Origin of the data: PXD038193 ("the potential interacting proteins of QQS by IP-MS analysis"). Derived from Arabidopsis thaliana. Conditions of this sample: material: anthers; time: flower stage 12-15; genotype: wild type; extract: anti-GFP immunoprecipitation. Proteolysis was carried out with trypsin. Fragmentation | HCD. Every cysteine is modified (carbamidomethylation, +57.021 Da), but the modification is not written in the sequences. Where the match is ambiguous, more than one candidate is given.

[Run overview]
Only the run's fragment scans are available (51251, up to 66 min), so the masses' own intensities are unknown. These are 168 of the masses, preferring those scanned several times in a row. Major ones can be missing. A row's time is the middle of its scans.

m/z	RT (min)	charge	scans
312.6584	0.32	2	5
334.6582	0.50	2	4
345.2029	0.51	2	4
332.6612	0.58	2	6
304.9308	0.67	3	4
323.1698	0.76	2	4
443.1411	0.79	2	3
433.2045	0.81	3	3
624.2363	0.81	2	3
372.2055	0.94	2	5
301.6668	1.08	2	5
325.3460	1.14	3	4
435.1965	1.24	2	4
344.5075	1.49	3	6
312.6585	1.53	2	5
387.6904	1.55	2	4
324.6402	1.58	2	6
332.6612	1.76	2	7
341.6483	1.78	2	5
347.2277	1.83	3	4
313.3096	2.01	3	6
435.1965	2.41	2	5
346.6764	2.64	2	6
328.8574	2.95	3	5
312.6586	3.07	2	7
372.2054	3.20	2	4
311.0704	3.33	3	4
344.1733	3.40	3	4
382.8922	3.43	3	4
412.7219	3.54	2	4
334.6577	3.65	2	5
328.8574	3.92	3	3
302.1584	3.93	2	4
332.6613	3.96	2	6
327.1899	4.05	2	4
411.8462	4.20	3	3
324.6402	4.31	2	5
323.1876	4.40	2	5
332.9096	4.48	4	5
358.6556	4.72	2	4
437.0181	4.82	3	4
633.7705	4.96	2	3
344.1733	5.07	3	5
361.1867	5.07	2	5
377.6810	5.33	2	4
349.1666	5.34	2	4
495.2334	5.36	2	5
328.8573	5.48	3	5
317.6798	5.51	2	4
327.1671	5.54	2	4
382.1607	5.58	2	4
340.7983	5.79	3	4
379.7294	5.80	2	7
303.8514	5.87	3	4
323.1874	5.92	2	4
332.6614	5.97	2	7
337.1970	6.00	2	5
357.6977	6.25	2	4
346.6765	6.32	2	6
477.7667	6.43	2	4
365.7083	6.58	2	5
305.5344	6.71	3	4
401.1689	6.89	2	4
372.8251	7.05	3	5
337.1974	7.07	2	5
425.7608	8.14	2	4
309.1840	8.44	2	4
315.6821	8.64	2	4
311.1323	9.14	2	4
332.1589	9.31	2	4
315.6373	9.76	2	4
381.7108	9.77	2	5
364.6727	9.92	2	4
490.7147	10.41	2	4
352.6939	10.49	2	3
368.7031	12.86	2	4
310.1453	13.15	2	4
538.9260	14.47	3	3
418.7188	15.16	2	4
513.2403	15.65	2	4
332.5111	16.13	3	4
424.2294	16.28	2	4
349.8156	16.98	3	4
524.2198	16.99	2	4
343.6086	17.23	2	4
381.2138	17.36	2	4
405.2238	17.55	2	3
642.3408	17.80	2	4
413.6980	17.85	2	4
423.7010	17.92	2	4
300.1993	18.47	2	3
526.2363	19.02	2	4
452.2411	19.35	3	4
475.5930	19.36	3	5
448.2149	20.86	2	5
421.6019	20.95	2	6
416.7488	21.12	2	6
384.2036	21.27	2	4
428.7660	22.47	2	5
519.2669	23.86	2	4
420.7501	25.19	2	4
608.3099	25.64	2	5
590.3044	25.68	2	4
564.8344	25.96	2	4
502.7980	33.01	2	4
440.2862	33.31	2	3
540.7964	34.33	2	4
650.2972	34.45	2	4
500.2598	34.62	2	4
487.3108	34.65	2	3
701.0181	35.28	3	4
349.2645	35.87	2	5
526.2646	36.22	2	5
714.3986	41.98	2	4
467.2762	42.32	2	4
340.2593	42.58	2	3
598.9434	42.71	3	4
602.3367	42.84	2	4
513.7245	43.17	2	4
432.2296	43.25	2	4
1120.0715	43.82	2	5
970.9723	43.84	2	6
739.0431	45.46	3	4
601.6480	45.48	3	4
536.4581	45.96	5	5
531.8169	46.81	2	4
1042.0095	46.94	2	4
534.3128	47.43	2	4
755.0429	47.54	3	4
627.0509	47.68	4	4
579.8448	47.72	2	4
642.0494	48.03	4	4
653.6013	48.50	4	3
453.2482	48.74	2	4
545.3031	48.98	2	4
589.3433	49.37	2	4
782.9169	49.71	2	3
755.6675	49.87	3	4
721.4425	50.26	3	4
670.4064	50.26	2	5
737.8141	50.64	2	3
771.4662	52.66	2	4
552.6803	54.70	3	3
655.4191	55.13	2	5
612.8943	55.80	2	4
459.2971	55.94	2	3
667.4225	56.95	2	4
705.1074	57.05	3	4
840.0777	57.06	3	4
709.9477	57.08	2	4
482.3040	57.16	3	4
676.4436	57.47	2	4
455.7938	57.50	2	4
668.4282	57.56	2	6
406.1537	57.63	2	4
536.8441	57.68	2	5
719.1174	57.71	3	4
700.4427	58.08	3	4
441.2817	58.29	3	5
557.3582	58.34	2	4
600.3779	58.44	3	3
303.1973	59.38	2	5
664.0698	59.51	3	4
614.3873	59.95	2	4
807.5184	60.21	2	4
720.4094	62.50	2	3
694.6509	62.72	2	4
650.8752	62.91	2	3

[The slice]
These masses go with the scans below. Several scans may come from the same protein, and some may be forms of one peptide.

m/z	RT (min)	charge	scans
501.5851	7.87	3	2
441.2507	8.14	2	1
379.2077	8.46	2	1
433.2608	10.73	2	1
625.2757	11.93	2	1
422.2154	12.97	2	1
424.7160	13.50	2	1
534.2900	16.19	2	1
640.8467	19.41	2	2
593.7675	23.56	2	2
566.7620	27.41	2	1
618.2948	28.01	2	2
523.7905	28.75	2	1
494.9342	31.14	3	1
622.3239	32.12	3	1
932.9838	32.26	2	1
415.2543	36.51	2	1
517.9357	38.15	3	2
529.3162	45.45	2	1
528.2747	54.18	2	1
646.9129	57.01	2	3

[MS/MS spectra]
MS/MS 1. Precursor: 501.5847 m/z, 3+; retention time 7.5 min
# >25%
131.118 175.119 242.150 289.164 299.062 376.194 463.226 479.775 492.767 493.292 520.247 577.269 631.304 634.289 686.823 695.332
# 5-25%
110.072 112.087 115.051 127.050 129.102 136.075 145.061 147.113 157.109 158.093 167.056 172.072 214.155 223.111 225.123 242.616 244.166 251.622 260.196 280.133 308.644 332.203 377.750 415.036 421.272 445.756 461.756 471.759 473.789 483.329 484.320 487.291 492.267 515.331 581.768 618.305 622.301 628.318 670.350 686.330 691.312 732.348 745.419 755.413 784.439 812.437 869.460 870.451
Interpreted peaks:
- y8, 577.269
- y9 +G, 634.289
- y10 +G, 691.312
- b8, 755.413
- b9 +G, 812.437
- b10 +G, 869.460
- y2-H2O, 145.061
- imm. R-NH3, 112.087
Proposed peptides:
* RKPTSGAGGGGASGGAAGS 30%
From: Protein transport protein Sec61 subunit beta (At2g45070, P38389), if the peptide is right

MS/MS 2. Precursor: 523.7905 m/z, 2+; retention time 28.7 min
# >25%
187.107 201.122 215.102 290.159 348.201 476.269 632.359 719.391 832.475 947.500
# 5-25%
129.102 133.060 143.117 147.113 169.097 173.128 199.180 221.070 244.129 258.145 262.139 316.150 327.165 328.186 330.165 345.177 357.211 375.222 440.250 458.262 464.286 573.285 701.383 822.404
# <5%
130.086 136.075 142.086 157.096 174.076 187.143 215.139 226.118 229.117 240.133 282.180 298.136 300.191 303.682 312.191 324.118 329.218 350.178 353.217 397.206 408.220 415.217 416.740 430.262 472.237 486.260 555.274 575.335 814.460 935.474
Interpreted peaks:
- y1 +K, 147.113
- y2 +D, 262.139
- y3 +L, 375.222
- y4 +T, 476.269
- y5 +V, 575.335
- y6 +G, 632.359
- y7 +S, 719.391
- y8 +I, 832.475
- y8++, 416.740
- y9 +D, 947.500
- b2 +VD, 215.102
- b3 +I, 328.186
- b4 +S, 415.217
- b5 +G, 472.237
- y1-H2O, 129.102
- y1-NH3, 130.086
- y2-H2O, 244.129
- y3-H2O, 357.211
- y4-H2O, 458.262
- y7-H2O, 701.383
- y8-H2O, 814.460
- b4-H2O, 397.206
- a2, 187.107
- a3, 300.191
- int(GV), 157.096
- int(IS-CO), 173.128
- int(TL-CO), 187.143
- int(IS), 201.122
- int(TL), 215.139
- int(DI), 229.117
- int(ISG-H2O), 240.133
- int(ISG), 258.145
- int(DIS-H2O), 298.136
- int(DIS), 316.150
- int(TLD), 330.165
- int(SGVT), 345.177
Proposed peptides:
* VDISGVTLDK 99%
From: Large ribosomal subunit protein eL6x (RPL6C, Q9C9C5) (or a close relative)

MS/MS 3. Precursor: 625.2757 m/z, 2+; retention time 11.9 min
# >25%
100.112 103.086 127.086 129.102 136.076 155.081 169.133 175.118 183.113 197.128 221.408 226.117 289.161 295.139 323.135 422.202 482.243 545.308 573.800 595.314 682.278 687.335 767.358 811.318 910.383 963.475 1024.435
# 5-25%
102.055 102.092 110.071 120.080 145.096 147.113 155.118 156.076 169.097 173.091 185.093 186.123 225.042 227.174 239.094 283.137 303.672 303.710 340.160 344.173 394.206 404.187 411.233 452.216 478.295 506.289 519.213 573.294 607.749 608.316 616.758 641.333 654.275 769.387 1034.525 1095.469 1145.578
Interpreted peaks:
- y1 +R, 175.118
- y3 +GG, 289.161
- y4 +D, 404.187
- y5 +D, 519.213
- y6 +Y, 682.278
- y7 +E, 811.318
- y8 +V, 910.383
- y9 +N, 1024.435
- y10 +A, 1095.469
- b2 +GP, 155.081
- b3 +A, 226.117
- b4 +N, 340.160
- b4-NH3, 323.135
- b5-NH3, 422.202
- a2, 127.086
- precursor-NH3++, 616.758
- int(PAN), 283.137
- imm. E, 102.055
- imm. Y, 136.076
Proposed peptides:
* GPANVEYDDGGR 99%
From: hypothetical protein (AT9943_LOCUS1748, A0A7G2DUN1)

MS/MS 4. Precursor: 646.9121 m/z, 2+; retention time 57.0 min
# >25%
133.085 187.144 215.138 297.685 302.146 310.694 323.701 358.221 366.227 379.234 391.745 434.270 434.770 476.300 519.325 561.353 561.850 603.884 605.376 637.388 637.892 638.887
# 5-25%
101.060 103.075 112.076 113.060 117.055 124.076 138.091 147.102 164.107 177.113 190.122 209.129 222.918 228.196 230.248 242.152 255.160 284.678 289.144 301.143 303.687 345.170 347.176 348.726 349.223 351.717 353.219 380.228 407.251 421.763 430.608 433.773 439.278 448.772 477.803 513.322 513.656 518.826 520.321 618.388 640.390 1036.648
Interpreted peaks: -
Proposed peptides: no reliable match

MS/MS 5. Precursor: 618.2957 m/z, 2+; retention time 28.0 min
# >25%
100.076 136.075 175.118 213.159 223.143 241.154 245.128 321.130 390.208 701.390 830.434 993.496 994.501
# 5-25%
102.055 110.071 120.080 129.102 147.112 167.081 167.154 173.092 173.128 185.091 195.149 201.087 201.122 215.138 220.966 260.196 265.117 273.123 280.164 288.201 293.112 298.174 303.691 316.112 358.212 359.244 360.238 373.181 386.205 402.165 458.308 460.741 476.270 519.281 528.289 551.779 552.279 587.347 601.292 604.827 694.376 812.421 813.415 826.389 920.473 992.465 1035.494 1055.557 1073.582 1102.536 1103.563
Interpreted peaks:
- y1 +K, 147.112
- y2 +L, 260.196
- y4 +SE, 476.270
- y6 +AF, 694.376
- y8 +PE, 920.473
- y8++, 460.741
- y9 +D, 1035.494
- b2 +AE, 201.087
- b3 +D, 316.112
- y1-H2O, 129.102
- a2, 173.092
- imm. E, 102.055
- imm. F, 120.080
Proposed peptides:
* AEDPEAFSELK 80%
From: Chlorophyll a-b binding protein 2.4, chloroplastic (LHCB2.4, Q9XF87) (or a close relative), if the peptide is right

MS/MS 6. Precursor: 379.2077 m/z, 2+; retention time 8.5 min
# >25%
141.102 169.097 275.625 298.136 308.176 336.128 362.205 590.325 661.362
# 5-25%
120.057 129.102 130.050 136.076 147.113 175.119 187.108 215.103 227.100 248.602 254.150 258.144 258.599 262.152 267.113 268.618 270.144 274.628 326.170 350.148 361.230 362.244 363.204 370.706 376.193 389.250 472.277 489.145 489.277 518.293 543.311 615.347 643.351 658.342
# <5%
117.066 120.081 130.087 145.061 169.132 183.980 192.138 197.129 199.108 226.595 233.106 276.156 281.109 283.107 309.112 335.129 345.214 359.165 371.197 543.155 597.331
Interpreted peaks:
- y1 +K, 147.113
- y2 +E, 276.156
- y4 +PV, 472.277
- y5 +A, 543.311
- y6 +D, 658.342
- b2 +VD, 215.103
- y1-H2O, 129.102
- y1-NH3, 130.087
- a2, 187.108
- a3, 258.144
Proposed peptides:
* VDAPVEK 80%
* VDPLGEK 5%
From: Large ribosomal subunit protein eL6x (RPL6C, Q9C9C5) (or a close relative), if the peptide is right

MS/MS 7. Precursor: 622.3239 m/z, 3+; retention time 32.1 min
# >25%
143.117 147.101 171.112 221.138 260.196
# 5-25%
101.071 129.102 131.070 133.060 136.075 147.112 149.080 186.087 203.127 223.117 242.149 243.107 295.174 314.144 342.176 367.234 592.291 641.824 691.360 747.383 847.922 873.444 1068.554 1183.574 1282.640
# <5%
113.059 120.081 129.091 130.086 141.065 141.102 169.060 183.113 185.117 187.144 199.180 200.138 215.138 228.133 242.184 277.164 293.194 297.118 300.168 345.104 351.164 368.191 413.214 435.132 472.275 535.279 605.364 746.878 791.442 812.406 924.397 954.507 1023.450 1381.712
Interpreted peaks:
- y1 +K, 147.112
- y2 +L, 260.196
- y4 +PD, 472.275
- y6 +YR, 791.442
- y7 +Y, 954.507
- y8 +N, 1068.554
- y9 +D, 1183.574
- y9++, 592.291
- y10 +V, 1282.640
- y10++, 641.824
- y11 +V, 1381.712
- y11++, 691.360
- y13++ +NQ, 812.406
- y14++ +A, 847.922
- b2 +AV, 171.112
- b3 +A, 242.149
- y1-H2O, 129.102
- y1-NH3, 130.086
- y2-H2O, 242.184
- y12-NH3++, 746.878
- a2, 143.117
- int(ANQ), 314.144
- int(NQV), 342.176
- int(VANQ), 413.214
- imm. Q, 101.071
- imm. Y, 136.075
- y12-NH3++ M+1, 747.383
Proposed peptides:
* AVANQVVDNYYRPDLK 99%
From: Large ribosomal subunit protein eL28z (RPL28A, O82204)

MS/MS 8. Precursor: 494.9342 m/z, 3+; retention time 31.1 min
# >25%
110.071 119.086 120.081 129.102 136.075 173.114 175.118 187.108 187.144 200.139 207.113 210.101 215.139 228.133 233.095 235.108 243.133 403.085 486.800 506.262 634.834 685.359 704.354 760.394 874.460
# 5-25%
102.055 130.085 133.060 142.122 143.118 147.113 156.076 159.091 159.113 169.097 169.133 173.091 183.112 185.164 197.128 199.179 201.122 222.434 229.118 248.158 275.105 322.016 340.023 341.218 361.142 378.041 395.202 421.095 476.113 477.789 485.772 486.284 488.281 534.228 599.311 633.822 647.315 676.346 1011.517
Interpreted peaks:
- y1 +R, 175.118
- y4 +IAE, 488.281
- y6 +TD, 704.354
- y8 +GL, 874.460
- y9 +H, 1011.517
- y9++, 506.262
- y11++ +SV, 599.311
- y12++ +A, 634.834
- y13++ +T, 685.359
- b2 +IT, 215.139
- y13-H2O++, 676.346
- b2-H2O, 197.128
- a2, 187.144
- int(ASVH), 395.202
- imm. E, 102.055
- imm. H, 110.071
Proposed peptides:
* ITASVHGLTDIAER 99%
From: Coatomer subunit alpha-2 (At2g21390, Q9SJT9)

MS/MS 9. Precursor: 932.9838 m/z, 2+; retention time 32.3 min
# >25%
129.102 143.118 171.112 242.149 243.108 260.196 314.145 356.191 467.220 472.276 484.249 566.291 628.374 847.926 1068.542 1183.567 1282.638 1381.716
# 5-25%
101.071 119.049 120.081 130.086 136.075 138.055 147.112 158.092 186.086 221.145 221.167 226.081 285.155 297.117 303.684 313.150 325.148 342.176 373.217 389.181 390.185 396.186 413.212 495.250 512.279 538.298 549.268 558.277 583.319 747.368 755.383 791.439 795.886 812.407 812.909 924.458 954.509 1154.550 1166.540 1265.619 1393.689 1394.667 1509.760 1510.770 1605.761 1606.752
The same neutral mass as scan 7, in a different charge state and at about the same time. The peaks in common include scan 7's y6, y7, y8, y9, y10, y11, y13++ and y14++.
Interpreted peaks:
- y1 +K, 147.112
- y2 +L, 260.196
- y4 +PD, 472.276
- y5 +R, 628.374
- y6 +Y, 791.439
- y7 +Y, 954.509
- y8 +N, 1068.542
- y9 +D, 1183.567
- y10 +V, 1282.638
- y11 +V, 1381.716
- y12 +Q, 1509.760
- y12++, 755.383
- y13++ +N, 812.407
- y14++ +A, 847.926
- b2 +AV, 171.112
- b3 +A, 242.149
- b4 +N, 356.191
- b5 +Q, 484.249
- b6 +V, 583.319
- b12, 1393.689
- b14 +PD, 1605.761
- y1-H2O, 129.102
- y1-NH3, 130.086
- y9-NH3, 1166.540
- y10-NH3, 1265.619
- b5-NH3, 467.220
- b6-NH3, 566.291
- a2, 143.118
- precursor-NH3++, 924.458
- int(AN-CO), 158.092
- int(AN), 186.086
- int(NQ), 243.108
- int(VAN), 285.155
- int(ANQ), 314.145
- int(NQV), 342.176
- int(VANQ), 413.212
- imm. Q, 101.071
- imm. Y, 136.075
- y13++ M+1, 812.909
- y12 M+1, 1510.770
- b14 M+1, 1606.752
Proposed peptides:
* AVANQVVDNYYRPDLK 99%
From: Large ribosomal subunit protein eL28z (RPL28A, O82204)

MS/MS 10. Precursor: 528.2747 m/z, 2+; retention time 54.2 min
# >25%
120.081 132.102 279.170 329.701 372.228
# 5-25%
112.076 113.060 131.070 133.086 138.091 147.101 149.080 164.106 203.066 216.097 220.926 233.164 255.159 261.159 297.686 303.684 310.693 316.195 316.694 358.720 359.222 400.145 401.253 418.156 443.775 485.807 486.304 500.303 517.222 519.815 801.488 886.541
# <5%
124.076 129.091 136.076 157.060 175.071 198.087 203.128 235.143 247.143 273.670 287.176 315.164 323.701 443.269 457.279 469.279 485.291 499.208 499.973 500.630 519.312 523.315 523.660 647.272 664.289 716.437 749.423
Interpreted peaks:
- y1 +L, 132.102
- y2 +F, 279.170
- b2 +SD, 203.066
- b4 +SQ, 418.156
- b5 +V, 517.222
- b6 +F, 664.289
- y2-H2O, 261.159
- y6-NH3, 749.423
- b4-H2O, 400.145
- a2, 175.071
- int(SQV), 315.164
- imm. F, 120.081
Proposed peptides:
* SDSQVFLFL 99%
From: Large ribosomal subunit protein eL24y (RPL24B, P38666) (or a close relative)

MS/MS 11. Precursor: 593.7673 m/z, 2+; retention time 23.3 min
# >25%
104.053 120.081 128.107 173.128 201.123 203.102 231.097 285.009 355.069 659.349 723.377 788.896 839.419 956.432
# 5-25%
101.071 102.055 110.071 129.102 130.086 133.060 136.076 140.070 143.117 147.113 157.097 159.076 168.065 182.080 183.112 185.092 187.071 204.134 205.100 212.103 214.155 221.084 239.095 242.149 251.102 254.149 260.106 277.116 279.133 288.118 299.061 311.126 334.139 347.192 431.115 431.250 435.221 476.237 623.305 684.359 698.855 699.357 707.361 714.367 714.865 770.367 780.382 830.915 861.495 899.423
Interpreted peaks:
- y1 +K, 147.113
- y3 +AE, 347.192
- y4 +E, 476.237
- y5 +F, 623.305
- y6 +F, 770.367
- y7 +E, 899.423
- y8 +G, 956.432
- b2 +TE, 231.097
- b3 +G, 288.118
- y1-H2O, 129.102
- y1-NH3, 130.086
- a2, 203.102
- int(GEF), 334.139
- imm. E, 102.055
- imm. F, 120.081
Proposed peptides:
* TEGEFFEAEK 99%
From: Large ribosomal subunit protein eL6x (RPL6C, Q9C9C5) (or a close relative)

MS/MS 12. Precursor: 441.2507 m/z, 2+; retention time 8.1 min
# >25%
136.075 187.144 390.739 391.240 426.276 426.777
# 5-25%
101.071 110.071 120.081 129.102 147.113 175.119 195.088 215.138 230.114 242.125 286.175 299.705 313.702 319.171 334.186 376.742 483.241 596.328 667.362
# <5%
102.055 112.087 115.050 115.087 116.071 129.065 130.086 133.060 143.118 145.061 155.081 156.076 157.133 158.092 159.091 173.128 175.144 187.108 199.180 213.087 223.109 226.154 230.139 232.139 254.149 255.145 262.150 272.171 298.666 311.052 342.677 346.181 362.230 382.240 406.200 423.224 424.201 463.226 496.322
Interpreted peaks:
- y1 +R, 175.119
- y2 +G, 232.139
- y3 +N, 346.181
- y4 +H, 483.241
- y4++, 242.125
- y5 +I, 596.328
- y5++, 298.666
- y6 +A, 667.362
- y6++, 334.186
- b2 +TI, 215.138
- b3 +A, 286.175
- y1-NH3, 158.092
- a2, 187.144
- imm. H, 110.071
- imm. R-NH3, 112.087
Proposed peptides:
* TIAIHNGR 99%
From: Small ribosomal subunit protein uS19c (rps19, P56808)

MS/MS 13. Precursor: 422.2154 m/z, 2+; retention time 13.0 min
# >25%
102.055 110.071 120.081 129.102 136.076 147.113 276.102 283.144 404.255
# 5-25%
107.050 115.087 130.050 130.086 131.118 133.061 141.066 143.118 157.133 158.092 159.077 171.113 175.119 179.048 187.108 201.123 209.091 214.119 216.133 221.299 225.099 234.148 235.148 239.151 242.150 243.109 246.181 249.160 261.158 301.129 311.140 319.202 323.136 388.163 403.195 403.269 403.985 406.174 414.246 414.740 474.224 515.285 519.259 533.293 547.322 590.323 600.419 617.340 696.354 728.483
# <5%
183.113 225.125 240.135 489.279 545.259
Interpreted peaks:
- y1 +K, 147.113
- y5, 533.293
- y6 +Y, 696.354
- b2 +FY, 311.140
- y1-H2O, 129.102
- y1-NH3, 130.086
- y2-NH3, 201.123
- y5-H2O, 515.285
- a2, 283.144
- imm. F, 120.081
- imm. Y, 136.076
Proposed peptides:
* FYDSIAK 30%
* FYEGTVK 30%
From: Protein transport protein SEC23 F (SEC23F, Q8VXX0) (or a close relative), if the peptide is right

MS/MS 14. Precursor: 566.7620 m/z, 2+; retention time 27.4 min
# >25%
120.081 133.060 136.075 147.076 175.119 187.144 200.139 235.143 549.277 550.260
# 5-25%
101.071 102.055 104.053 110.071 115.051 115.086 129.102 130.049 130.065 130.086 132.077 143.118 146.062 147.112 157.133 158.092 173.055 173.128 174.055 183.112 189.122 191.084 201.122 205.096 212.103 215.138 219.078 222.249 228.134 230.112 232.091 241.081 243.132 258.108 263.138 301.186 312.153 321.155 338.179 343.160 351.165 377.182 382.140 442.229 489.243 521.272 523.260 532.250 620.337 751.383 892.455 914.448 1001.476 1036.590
Interpreted peaks:
- y1 +K, 147.112
- y3 +GP, 301.186
- y5 +GY, 521.272
- y6 +V, 620.337
- y7 +M, 751.383
- y8 +Y, 914.448
- y9 +S, 1001.476
- b2 +MS, 219.078
- b3 +Y, 382.140
- y1-H2O, 129.102
- y1-NH3, 130.086
- a2, 191.084
- int(VGYG), 377.182
- imm. M, 104.053
- imm. Y, 136.075
Proposed peptides:
* MSYMVGYGPK 99%
From: Endoglucanase 17 (At4g02290, O81416)

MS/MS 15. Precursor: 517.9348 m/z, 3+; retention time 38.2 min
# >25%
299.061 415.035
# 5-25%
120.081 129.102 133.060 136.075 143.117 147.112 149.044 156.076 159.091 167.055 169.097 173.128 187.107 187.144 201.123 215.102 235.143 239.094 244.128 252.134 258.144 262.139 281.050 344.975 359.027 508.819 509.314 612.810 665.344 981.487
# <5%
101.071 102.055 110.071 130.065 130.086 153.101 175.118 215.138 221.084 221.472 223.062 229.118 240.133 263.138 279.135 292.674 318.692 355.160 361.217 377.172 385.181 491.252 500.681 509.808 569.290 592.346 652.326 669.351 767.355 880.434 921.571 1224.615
Against scan 2, this peptide measures about 505.22 Da heavier. Recurring here: scan 2's b2, y1 and y2. Shifted by that mass, divided by the ion's charge: that scan's y3 to 880.434 (y7 here), y4 to 981.487 (y8 here), y7 to 1224.615 (y11 here), y8++ to 669.351 (y12++ here).
Interpreted peaks:
- y1 +K, 147.112
- y2 +D, 262.139
- y3 +D, 377.172
- y5 +KF, 652.326
- y6 +D, 767.355
- y7 +L, 880.434
- y8 +T, 981.487
- y8++, 491.252
- y10++ +GV, 569.290
- y11 +S, 1224.615
- y11++, 612.810
- y12++ +I, 669.351
- b2 +VD, 215.102
- y1-H2O, 129.102
- y1-NH3, 130.086
- y2-H2O, 244.128
- a2, 187.107
- imm. F, 120.081
Proposed peptides:
* VDISGVTLDKFDDK 99%
From: Large ribosomal subunit protein eL6x (RPL6C, Q9C9C5) (or a close relative)

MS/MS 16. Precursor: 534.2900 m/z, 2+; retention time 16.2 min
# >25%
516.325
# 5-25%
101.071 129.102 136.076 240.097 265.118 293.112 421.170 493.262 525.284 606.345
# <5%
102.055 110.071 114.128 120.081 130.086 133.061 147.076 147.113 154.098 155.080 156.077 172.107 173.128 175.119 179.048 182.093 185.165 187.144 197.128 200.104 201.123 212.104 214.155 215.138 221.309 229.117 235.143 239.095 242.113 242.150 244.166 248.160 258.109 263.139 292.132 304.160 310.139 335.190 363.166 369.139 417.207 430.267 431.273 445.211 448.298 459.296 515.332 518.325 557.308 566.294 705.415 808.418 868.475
Interpreted peaks:
- y1 +K, 147.113
- y2 +T, 248.160
- y3 +S, 335.190
- y5 +GT, 493.262
- y6 +I, 606.345
- y7 +V, 705.415
- y8 +Y, 868.475
- b2 +QA, 200.104
- b3 +Y, 363.166
- y1-H2O, 129.102
- y1-NH3, 130.086
- b2-H2O, 182.093
- b4-NH3, 445.211
- b5-H2O, 557.308
- a1, 101.071
- a2, 172.107
- precursor-H2O++, 525.284
- imm. Y, 136.076
Proposed peptides:
* QAYVIGTSTK 99%
From: Large ribosomal subunit protein eL6x (RPL6C, Q9C9C5) (or a close relative)

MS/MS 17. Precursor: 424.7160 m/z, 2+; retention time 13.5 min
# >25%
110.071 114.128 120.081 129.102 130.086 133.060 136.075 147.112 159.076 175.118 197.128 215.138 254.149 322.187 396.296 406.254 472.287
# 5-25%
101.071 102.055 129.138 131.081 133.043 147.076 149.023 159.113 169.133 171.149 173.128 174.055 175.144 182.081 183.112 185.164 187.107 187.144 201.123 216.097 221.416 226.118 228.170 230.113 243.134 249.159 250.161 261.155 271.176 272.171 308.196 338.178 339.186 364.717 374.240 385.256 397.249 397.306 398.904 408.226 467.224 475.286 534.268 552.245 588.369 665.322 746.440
Interpreted peaks:
- y1 +K, 147.112
- y4 +HSY, 534.268
- b2 +TN, 216.097
- y1-H2O, 129.102
- y1-NH3, 130.086
- imm. H, 110.071
- imm. Y, 136.075
Proposed peptides:
* TNVHSYK 40%
From: Large ribosomal subunit protein eL28z (RPL28A, O82204), if the peptide is right

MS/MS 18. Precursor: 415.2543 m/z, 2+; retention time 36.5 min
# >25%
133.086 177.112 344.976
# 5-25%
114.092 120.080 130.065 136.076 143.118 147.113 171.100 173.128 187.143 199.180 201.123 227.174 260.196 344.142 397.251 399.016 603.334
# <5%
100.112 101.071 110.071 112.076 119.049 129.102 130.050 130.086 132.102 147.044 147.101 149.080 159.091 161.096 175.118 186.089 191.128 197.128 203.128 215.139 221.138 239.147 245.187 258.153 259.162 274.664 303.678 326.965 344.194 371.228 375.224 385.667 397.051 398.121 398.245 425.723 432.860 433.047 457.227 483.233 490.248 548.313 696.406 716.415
Interpreted peaks:
- y1 +K, 147.113
- y2 +L, 260.196
- y3 +D, 375.224
- y4 +D, 490.248
- y5 +L, 603.334
- y6 +L, 716.415
- b2 +LL, 227.174
- y1-H2O, 129.102
- y1-NH3, 130.086
- a2, 199.180
Proposed peptides:
* LLLDDLK 55%
* LLIDDLK 30%
From: Protochlorophyllide reductase B, chloroplastic (PORB, P21218) (or a close relative)

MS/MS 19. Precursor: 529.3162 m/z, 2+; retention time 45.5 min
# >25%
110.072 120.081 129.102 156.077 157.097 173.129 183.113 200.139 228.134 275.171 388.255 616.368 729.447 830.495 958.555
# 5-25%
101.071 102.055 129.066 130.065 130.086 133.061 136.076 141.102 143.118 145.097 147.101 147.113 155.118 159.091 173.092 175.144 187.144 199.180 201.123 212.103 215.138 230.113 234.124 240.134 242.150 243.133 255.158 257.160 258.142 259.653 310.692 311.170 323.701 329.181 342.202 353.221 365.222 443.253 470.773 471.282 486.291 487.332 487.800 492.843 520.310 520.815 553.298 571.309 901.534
Interpreted peaks:
- y1 +K, 147.113
- y2 +Q, 275.171
- y3 +I, 388.255
- y5 +EV, 616.368
- y6 +L, 729.447
- y7 +T, 830.495
- y8 +A, 901.534
- y9 +G, 958.555
- b2 +VG, 157.097
- b3 +A, 228.134
- b4 +T, 329.181
- b6 +LE, 571.309
- y1-NH3, 130.086
- y2-H2O, 257.160
- y2-NH3, 258.142
- y9-H2O++, 470.773
- b4-H2O, 311.170
- b6-H2O, 553.298
- a2, 129.102
- a3, 200.139
- precursor-H2O++, 520.310
- int(GA), 129.066
- int(AT-CO), 145.097
- int(AT), 173.092
- int(TL-CO), 187.144
- int(GAT-H2O), 212.103
- int(TL), 215.138
- int(GAT), 230.113
- int(IQ), 242.150
- int(LE), 243.133
- int(LEV), 342.202
- int(TLEV), 443.253
- imm. Q, 101.071
- imm. E, 102.055
Proposed peptides:
* VGATLEVIQK 99%
From: Large ribosomal subunit protein eL24y (RPL24B, P38666) (or a close relative)

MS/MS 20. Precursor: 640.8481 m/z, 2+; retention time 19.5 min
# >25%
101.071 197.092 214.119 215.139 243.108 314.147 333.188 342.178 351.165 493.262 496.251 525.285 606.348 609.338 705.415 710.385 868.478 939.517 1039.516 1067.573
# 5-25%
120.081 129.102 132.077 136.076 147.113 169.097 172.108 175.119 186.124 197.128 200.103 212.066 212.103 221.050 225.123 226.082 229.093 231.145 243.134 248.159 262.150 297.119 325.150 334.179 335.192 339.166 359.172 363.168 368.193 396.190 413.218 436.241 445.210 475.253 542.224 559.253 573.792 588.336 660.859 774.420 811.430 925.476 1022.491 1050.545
Against scan 16, the neutral mass is about 213.12 Da heavier. Shared peaks include scan 16's y1, y2, y3, y5, y6, y7 and y8. Moved by the same mass: that scan's b2 to 413.218 (b4 here).
Interpreted peaks:
- y1 +K, 147.113
- y2 +T, 248.159
- y3 +S, 335.192
- y4 +T, 436.241
- y5 +G, 493.262
- y6 +I, 606.348
- y7 +V, 705.415
- y8 +Y, 868.478
- y9 +A, 939.517
- y10 +Q, 1067.573
- b2 +VN, 214.119
- b3 +Q, 342.178
- b4 +A, 413.218
- y1-H2O, 129.102
- y5-H2O, 475.253
- y6-H2O, 588.336
- y10-NH3, 1050.545
- y10-H2O++, 525.285
- b2-NH3, 197.092
- b3-NH3, 325.150
- b4-NH3, 396.190
- b5-NH3, 559.253
- a2, 186.124
- int(QA-CO), 172.108
- int(QA), 200.103
- int(NQ), 243.108
- int(NQA), 314.147
- int(AYV), 334.179
- int(QAY), 363.168
- imm. Q, 101.071
- imm. Y, 136.076
Proposed peptides:
* VNQAYVIGTSTK 99%
From: Large ribosomal subunit protein eL6x (RPL6C, Q9C9C5) (or a close relative)

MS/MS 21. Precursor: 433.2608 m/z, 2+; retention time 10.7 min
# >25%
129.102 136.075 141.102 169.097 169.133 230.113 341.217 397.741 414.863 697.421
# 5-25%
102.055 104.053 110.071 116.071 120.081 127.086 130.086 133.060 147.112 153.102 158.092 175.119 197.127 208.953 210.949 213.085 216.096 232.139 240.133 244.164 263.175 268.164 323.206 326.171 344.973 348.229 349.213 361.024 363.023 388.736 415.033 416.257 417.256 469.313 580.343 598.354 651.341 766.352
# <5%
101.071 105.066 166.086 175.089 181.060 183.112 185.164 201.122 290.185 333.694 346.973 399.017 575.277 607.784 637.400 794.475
Interpreted peaks:
- y1 +K, 147.112
- y2 +P, 244.164
- y3 +P, 341.217
- y4 +K, 469.313
- y5 +E, 598.354
- y6 +V, 697.421
- y6++, 349.213
- y7 +P, 794.475
- y7++, 397.741
- b2 +AP, 169.097
- b3 +V, 268.164
- y1-H2O, 129.102
- y1-NH3, 130.086
- y3-H2O, 323.206
- y5-H2O, 580.343
- y7-H2O++, 388.736
- a2, 141.102
- int(PV-CO), 169.133
- int(PV), 197.127
- int(PVE), 326.171
- imm. E, 102.055
Proposed peptides:
* APVEKPPK 99%
From: Large ribosomal subunit protein eL6x (RPL6C, Q9C9C5) (or a close relative)

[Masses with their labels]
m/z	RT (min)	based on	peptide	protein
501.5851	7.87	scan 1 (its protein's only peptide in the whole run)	RKPTSGAGGGGASGGAAGS (only a guess)	At2g45070, if the peptide is right (rests on one peptide)
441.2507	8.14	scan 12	TIAIHNGR	rps19
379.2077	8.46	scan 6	VDAPVEK (uncertain)	RPL6C (or a close relative), if the peptide is right
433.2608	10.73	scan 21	APVEKPPK	RPL6C (or a close relative)
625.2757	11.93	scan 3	GPANVEYDDGGR	hypothetical protein (A0A7G2DUN1)
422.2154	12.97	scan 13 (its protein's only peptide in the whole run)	FYDSIAK (only a guess)	SEC23F (or a close relative), if the peptide is right (rests on one peptide)
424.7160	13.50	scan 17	TNVHSYK (only a guess)	RPL28A, if the peptide is right
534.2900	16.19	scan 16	QAYVIGTSTK	RPL6C (or a close relative)
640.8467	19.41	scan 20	VNQAYVIGTSTK	RPL6C (or a close relative)
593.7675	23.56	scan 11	TEGEFFEAEK	RPL6C (or a close relative)
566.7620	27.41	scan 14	MSYMVGYGPK	At4g02290
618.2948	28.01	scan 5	AEDPEAFSELK (uncertain)	LHCB2.4 (or a close relative), if the peptide is right
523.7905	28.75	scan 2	VDISGVTLDK	RPL6C (or a close relative)
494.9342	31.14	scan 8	ITASVHGLTDIAER	At2g21390
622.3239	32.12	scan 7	AVANQVVDNYYRPDLK	RPL28A
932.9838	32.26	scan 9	AVANQVVDNYYRPDLK	RPL28A
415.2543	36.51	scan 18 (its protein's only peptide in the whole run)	LLLDDLK (I or L uncertain)	PORB (or a close relative) (rests on one peptide)
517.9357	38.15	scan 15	VDISGVTLDKFDDK	RPL6C (or a close relative)
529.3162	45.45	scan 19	VGATLEVIQK	RPL24B (or a close relative)
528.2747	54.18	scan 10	SDSQVFLFL	RPL24B (or a close relative)
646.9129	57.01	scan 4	unknown	-

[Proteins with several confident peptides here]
- Scans 2, 11, 15, 16, 20 and 21: 6 peptides of Large ribosomal subunit protein eL6x (RPL6C, Q9C9C5). These scans cover residues 56-63, 134-159 and 172-181 of its 233 residues. Each could also come from a close relative. Scan 6 may belong here too.
- Scans 10 and 19: 2 peptides of Large ribosomal subunit protein eL24y (RPL24B, P38666). These scans cover residues 26-34 and 86-95 of its 163 residues. Each could also come from a close relative.